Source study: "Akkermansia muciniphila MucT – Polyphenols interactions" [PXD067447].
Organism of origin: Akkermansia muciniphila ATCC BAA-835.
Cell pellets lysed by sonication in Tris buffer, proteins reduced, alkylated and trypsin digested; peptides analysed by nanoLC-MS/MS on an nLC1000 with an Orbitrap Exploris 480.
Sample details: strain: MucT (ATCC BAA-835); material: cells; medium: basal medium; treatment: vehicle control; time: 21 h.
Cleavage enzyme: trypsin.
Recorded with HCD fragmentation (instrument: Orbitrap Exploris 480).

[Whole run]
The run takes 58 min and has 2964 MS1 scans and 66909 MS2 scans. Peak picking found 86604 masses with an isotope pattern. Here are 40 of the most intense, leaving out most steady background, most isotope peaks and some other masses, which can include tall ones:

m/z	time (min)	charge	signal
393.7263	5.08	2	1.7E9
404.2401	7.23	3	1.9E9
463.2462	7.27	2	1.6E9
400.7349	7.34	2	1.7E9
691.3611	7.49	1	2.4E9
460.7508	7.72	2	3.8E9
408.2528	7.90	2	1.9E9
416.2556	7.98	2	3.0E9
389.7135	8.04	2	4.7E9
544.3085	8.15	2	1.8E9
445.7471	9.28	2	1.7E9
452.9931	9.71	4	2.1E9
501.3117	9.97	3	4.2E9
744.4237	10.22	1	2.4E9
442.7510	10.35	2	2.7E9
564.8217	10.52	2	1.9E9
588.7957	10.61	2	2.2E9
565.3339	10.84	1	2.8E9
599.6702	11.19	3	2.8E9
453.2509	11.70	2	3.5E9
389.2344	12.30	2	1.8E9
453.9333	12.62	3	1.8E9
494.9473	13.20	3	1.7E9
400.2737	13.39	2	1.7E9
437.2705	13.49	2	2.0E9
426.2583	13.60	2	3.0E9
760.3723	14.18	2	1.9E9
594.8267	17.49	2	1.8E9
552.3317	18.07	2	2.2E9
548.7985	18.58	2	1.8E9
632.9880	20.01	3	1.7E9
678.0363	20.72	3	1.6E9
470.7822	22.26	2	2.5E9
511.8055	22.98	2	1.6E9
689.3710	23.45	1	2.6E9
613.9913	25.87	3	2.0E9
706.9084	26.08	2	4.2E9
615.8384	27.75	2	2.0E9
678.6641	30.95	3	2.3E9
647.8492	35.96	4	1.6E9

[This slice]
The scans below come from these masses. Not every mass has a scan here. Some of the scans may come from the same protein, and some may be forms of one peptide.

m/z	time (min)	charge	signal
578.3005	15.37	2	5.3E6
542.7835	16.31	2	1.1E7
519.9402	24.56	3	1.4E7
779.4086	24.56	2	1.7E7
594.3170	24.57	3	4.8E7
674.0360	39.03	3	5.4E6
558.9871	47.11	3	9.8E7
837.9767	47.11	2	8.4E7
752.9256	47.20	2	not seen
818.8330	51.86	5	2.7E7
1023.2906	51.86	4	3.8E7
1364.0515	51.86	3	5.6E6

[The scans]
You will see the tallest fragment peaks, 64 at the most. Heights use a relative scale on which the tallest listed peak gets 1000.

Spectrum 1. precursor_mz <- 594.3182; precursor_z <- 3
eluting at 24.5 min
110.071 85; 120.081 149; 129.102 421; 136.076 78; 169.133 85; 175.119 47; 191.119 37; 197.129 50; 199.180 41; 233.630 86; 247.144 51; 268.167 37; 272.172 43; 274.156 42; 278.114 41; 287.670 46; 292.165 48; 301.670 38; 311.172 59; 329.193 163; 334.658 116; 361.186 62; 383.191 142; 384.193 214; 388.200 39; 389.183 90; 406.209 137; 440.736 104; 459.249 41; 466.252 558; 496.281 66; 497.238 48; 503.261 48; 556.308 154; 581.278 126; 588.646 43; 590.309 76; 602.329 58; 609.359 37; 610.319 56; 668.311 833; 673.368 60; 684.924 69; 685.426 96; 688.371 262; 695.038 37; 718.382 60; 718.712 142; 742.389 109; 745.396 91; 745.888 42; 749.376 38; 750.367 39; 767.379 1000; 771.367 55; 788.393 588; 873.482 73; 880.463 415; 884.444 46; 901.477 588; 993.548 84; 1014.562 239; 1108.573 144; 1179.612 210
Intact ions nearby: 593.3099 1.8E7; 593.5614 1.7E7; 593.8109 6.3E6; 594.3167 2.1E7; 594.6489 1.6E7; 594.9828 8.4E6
Assignments:
- immonium H, 110.071
- immonium Y, 136.076
- int. PV-CO, 169.133
- y1, 175.119
- int. PV, 197.129
- y4^2, 233.630
- int. PVA, 268.167
- y2, 272.172
- b2-H2O, 274.156
- int. YN, 278.114
- b2, 292.165
- b5^2, 301.670
- int. NPV, 311.172
- y3, 329.193
- y6^2, 334.658
- int. PVAD, 383.191
- y7^2, 384.193
- b3-H2O, 388.200
- b3-NH3, 389.183
- b3, 406.209
- y8^2, 440.736
- y13^3, 459.249
- y4, 466.252
- b4, 503.261
- y5, 581.278
- parent-NH3^3, 588.646
- y11^2, 590.309
- b5, 602.329
- int. PVADII, 609.359
- y6, 668.311
- b6, 673.368
- y13^2, 688.371
- y14^2, 745.396
- y7-H2O, 749.376
- y7, 767.379
- b7-NH3, 771.367
- b7, 788.393
- a8, 873.482
- y8, 880.463
- b8-NH3, 884.444
- b8, 901.477
- y9, 993.548
- b9, 1014.562
- y10, 1108.573
- y11, 1179.612
Proposed peptide: KYNPVADIIVSDHGPR, very high

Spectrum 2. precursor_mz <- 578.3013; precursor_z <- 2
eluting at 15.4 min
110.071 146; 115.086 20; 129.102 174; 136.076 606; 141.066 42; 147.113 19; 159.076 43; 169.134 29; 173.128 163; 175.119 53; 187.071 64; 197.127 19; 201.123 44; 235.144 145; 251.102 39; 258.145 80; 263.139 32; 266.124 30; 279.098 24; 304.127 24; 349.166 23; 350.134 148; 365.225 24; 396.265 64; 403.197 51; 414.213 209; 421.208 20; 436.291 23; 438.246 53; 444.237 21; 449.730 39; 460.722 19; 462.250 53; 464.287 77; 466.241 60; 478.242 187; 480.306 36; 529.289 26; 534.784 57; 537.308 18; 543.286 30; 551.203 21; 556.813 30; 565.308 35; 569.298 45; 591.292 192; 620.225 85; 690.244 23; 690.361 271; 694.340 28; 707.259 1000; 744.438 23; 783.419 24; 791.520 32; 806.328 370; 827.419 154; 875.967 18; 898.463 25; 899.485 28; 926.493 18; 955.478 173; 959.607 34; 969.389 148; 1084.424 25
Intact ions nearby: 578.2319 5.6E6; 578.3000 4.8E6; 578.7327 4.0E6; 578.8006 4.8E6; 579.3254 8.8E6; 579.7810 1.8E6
Assignments:
- immonium H, 110.071
- a2, 173.128
- y1, 175.119
- b2, 201.123
- b3, 258.145
- int. GAH, 266.124
- y2, 349.166
- y6^2, 414.213
- a5, 438.246
- y3-H2O, 444.237
- y7^2, 449.730
- y3, 462.250
- b5, 466.241
- y8^2, 478.242
- y9^2, 534.784
- b6, 565.308
- parent-H2O^2, 569.298
- y4, 591.292
- y5, 690.361
- y6, 827.419
- y7, 898.463
- y8, 955.478
Proposed peptide: SLGAHVEIC[Propionamide]R, high

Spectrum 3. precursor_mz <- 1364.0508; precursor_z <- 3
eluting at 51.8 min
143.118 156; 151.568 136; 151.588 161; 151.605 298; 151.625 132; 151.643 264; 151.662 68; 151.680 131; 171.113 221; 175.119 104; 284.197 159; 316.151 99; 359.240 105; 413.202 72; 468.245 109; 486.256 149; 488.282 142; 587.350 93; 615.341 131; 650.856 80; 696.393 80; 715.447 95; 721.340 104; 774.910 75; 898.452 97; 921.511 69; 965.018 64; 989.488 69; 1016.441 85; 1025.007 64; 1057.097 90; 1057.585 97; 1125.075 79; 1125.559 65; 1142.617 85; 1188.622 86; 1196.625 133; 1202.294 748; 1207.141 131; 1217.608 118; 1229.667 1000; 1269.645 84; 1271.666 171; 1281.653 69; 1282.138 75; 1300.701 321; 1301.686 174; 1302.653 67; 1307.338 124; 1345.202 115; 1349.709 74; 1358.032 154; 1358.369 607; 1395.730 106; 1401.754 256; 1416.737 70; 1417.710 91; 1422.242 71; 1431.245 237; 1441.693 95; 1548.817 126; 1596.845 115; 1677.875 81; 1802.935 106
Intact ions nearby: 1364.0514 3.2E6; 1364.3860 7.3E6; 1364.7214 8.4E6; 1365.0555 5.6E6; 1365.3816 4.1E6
Assignments:
- a2, 143.118
- b2, 171.113
- y1, 175.119
- b3, 284.197
- int. LSD, 316.151
- y3, 359.240
- int. LSDP, 413.202
- b5-H2O, 468.245
- b5, 486.256
- y4, 488.282
- y5, 587.350
- y11^2, 615.341
- y12^2, 650.856
- b7, 696.393
- y6, 715.447
- y14^2, 774.910
- b9, 898.452
- b17^2, 921.511
- b18^2, 965.018
- y18^2, 989.488
- y19^2, 1025.007
- b20^2, 1057.097
- y21^2, 1125.075
- b22^2, 1142.617
- b23^2, 1207.141
- y23^2, 1217.608
- y11, 1229.667
- y35^3, 1269.645
- b24^2, 1271.666
- y24^2, 1281.653
- y12, 1300.701
- y36^3, 1307.338
- b25^2, 1345.202
- parent-H2O^3, 1358.032
- parent-NH3^3, 1358.369
- b26^2, 1395.730
- y13, 1401.754
- b27-H2O^2, 1422.242
- b27^2, 1431.245
- y14, 1548.817
- y29^2, 1596.845
- y15, 1677.875
- y33^2, 1802.935
Proposed peptide: AVLSDPISDFLTRLKNASLAGNEEFTAPCSNIKVEIAR, very high

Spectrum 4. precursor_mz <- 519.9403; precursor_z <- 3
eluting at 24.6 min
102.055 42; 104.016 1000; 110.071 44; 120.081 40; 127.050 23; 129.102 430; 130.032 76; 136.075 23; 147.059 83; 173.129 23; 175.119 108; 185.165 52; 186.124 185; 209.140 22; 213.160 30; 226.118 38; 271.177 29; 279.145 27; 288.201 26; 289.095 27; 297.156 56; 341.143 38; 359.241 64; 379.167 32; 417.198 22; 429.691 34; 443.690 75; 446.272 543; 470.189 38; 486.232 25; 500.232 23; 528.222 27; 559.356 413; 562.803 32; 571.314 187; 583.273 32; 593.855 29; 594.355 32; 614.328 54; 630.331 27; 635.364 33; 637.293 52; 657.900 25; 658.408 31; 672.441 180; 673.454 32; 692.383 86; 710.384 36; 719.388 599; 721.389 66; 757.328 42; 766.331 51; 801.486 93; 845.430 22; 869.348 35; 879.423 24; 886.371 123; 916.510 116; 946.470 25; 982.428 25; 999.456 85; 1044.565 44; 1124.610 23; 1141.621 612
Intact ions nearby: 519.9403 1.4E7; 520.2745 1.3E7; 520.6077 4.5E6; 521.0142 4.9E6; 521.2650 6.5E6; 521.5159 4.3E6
Assignments:
- immonium E, 102.055
- a1, 147.059
- y1, 175.119
- int. GK, 186.124
- int. PQ, 226.118
- y2-NH3, 271.177
- y2, 288.201
- b3, 289.095
- int. PQD, 341.143
- y3, 359.241
- b7^2, 379.167
- b8^2, 443.690
- y4, 446.272
- int. PQDE, 470.189
- b9^2, 500.232
- y5, 559.356
- y10-NH3^2, 562.803
- y10^2, 571.314
- int. PQDEL, 583.273
- y11^2, 635.364
- y6, 672.441
- y13^2, 692.383
- b7, 757.328
- y7, 801.486
- b8-NH3, 869.348
- b8, 886.371
- y8, 916.510
- b9-NH3, 982.428
- b9, 999.456
- y9, 1044.565
- y10, 1141.621
Proposed peptide: C[Propionamide]GGKPQDELISAIR, high

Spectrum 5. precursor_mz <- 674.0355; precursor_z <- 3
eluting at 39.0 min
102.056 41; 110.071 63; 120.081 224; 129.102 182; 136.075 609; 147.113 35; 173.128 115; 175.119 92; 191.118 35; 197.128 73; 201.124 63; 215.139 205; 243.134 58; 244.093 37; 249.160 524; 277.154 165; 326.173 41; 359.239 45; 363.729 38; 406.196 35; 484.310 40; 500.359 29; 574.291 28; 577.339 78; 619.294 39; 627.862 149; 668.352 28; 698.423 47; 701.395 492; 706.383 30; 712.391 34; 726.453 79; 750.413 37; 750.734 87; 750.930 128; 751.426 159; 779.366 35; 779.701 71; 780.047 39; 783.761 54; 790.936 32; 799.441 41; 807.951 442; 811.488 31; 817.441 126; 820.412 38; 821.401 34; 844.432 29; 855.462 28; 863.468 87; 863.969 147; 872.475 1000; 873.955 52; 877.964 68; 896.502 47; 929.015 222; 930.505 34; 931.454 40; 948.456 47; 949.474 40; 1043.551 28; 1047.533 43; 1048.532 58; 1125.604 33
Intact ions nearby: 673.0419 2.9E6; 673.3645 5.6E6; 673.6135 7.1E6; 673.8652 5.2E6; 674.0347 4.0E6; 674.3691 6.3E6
Assignments:
- immonium E, 102.056
- immonium F, 120.081
- immonium Y, 136.075
- y1, 175.119
- int. LE-CO, 215.139
- int. LE, 243.134
- int. EN, 244.093
- a2, 249.160
- b2, 277.154
- y3, 359.239
- b3, 406.196
- y8^2, 484.310
- y10^2, 577.339
- y11^2, 627.862
- parent-NH3^3, 668.352
- y6, 698.423
- y12^2, 701.395
- y13^2, 750.930
- y13^2 M+1, 751.426
- y14-NH3^2, 799.441
- y14^2, 807.951
- y15-H2O^2, 863.468
- y15-H2O^2 M+1, 863.969
- y15^2, 872.475
- y16^2, 929.015
Proposed peptide: YLENVFTGERLPLEALR, very high

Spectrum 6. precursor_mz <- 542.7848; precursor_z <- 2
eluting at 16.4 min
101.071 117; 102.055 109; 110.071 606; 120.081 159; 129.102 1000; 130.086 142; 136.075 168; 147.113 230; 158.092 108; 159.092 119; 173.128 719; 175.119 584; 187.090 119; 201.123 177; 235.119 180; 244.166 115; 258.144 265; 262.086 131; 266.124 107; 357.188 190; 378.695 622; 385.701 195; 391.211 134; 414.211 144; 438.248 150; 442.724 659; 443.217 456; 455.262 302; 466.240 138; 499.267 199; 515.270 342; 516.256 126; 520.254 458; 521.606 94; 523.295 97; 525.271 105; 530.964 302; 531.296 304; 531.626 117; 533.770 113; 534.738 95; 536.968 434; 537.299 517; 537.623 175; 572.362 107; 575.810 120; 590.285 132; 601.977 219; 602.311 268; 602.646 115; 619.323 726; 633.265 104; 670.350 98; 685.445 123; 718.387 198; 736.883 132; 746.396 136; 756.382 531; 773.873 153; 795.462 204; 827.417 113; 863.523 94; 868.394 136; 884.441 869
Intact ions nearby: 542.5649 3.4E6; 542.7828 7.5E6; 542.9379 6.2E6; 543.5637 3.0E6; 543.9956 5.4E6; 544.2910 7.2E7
Relative to scan 2, the neutral mass is about 71.03 Da lighter. Recurring here: that scan's b2, b3, b5 and y1. Shifted by that mass, divided by the ion's charge: that scan's y3 to 391.211, y4 to 520.254, y5 to 619.323, y6 to 756.382, y6^2 to 378.695.
Assignments:
- immonium E, 102.055
- immonium H, 110.071
- y1-NH3, 158.092
- a2, 173.128
- y1, 175.119
- b2, 201.123
- b3, 258.144
- int. GAH, 266.124
- y6^2, 378.695
- y3, 391.211
- y7^2, 414.211
- a5, 438.248
- y8^2, 442.724
- b5, 466.240
- y9^2, 499.267
- y4, 520.254
- y5, 619.323
- y6, 756.382
- y7, 827.417
- y8, 884.441
Proposed peptide: SLGAHVEICR, very high

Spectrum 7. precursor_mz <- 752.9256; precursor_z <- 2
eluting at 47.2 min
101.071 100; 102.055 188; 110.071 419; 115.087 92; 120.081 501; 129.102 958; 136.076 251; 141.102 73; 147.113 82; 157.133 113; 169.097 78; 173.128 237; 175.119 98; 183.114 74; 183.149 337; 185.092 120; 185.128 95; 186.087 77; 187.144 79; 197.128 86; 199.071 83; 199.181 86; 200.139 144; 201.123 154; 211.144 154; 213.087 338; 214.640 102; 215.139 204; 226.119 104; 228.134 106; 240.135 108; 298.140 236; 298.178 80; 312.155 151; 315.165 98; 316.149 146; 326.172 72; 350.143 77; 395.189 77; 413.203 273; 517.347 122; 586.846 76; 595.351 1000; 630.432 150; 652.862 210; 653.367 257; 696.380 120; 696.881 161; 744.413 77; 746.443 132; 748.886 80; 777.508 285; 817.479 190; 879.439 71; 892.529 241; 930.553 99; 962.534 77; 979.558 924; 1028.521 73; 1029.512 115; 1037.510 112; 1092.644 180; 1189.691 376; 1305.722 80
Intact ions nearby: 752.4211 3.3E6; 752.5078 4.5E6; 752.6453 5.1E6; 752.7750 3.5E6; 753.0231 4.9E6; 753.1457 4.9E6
Assignments:
- immonium F, 120.081
- y1-H2O, 129.102
- y1, 147.113
- a2, 173.128
- b2-H2O, 183.114
- int. PI-CO, 183.149
- int. DP-CO, 185.092
- int. LT-CO, 187.144
- int. LT-H2O, 197.128
- b2, 201.123
- int. PI, 211.144
- int. DP, 213.087
- int. LT, 215.139
- b3-H2O, 298.140
- int. PIS, 298.178
- b3, 316.149
- int. DPI, 326.172
- b4-H2O, 395.189
- b4, 413.203
- y4, 517.347
- y10^2, 595.351
- y5, 630.432
- y11^2, 652.862
- y11^2 M+1, 653.367
- y12^2, 696.380
- y12^2 M+1, 696.881
- parent-NH3^2, 744.413
- y6, 777.508
- y7, 892.529
- y8-NH3, 962.534
- y8, 979.558
- y9, 1092.644
- y10, 1189.691
Proposed peptide: LSDPISDFLTRLK, very high

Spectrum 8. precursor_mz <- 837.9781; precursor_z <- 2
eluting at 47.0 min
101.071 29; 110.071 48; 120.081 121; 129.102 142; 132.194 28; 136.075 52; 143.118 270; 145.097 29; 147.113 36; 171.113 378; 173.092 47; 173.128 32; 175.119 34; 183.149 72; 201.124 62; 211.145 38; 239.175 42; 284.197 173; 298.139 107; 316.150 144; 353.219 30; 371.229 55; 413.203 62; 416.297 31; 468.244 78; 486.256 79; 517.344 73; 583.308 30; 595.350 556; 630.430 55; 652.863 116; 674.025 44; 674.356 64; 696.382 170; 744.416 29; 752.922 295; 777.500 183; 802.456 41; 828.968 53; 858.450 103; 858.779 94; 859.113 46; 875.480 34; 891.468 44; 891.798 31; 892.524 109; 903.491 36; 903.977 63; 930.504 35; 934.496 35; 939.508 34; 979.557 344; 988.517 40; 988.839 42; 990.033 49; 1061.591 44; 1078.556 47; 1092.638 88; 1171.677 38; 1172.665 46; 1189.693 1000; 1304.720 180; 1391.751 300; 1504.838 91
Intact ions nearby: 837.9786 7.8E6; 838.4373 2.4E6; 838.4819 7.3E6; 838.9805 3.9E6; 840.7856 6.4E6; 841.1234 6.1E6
Against scan 7, this peptide measures about 170.11 Da heavier. The peaks in common include that scan's y5, y6, y7, y8, y9, y10, y10^2 and y11^2. Moved by the same mass: that scan's b2 to 371.229 (b4 here), b3 to 486.256 (b5 here), b4 to 583.308 (b6 here).
Assignments:
- immonium F, 120.081
- y1-H2O, 129.102
- a2, 143.118
- y1, 147.113
- b2, 171.113
- int. LS-CO, 173.128
- int. PI-CO, 183.149
- int. LS, 201.124
- int. PI, 211.145
- b3, 284.197
- int. LSD-H2O, 298.139
- int. LSD, 316.150
- b4-H2O, 353.219
- b4, 371.229
- int. LSDP, 413.203
- y3, 416.297
- b5-H2O, 468.244
- b5, 486.256
- y4, 517.344
- b6, 583.308
- y10^2, 595.350
- y5, 630.430
- y11^2, 652.863
- y13^2, 752.922
- y6, 777.500
- y14^2, 802.456
- parent-H2O^2, 828.968
- y7, 892.524
- y8, 979.557
- y9, 1092.638
- y10-H2O, 1171.677
- y10-NH3, 1172.665
- y10, 1189.693
- y11, 1304.720
- y12, 1391.751
- y13, 1504.838
Proposed peptide: AVLSDPISDFLTRLK, very high

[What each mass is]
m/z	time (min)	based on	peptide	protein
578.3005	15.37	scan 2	SLGAHVEIC[Propionamide]R	lpxK
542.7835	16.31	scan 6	SLGAHVEICR	lpxK
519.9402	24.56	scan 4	C[Propionamide]GGKPQDELISAIR	lpxK
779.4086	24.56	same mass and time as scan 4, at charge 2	C[Propionamide]GGKPQDELISAIR	lpxK
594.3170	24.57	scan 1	KYNPVADIIVSDHGPR	lpxK
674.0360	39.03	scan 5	YLENVFTGERLPLEALR	lpxK
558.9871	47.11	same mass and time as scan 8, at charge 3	AVLSDPISDFLTRLK	rpsH
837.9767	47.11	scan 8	AVLSDPISDFLTRLK	rpsH
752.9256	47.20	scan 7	LSDPISDFLTRLK	rpsH
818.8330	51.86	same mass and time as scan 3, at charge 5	AVLSDPISDFLTRLKNASLAGNEEFTAPCSNIKVEIAR	rpsH
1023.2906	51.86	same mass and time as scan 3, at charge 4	AVLSDPISDFLTRLKNASLAGNEEFTAPCSNIKVEIAR	rpsH
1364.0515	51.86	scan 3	AVLSDPISDFLTRLKNASLAGNEEFTAPCSNIKVEIAR	rpsH

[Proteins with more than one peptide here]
- Scans 1, 2, 4, 5 and 6: 4 peptides of Tetraacyldisaccharide 4'-kinase (lpxK, B2UPD5). These scans cover residues 234-280 and 302-311 of its 401 residues.
- Scans 3, 7 and 8: 3 peptides of Small ribosomal subunit protein uS8 (rpsH, B2UQM4). These scans cover residues 2-39 of its 133 residues.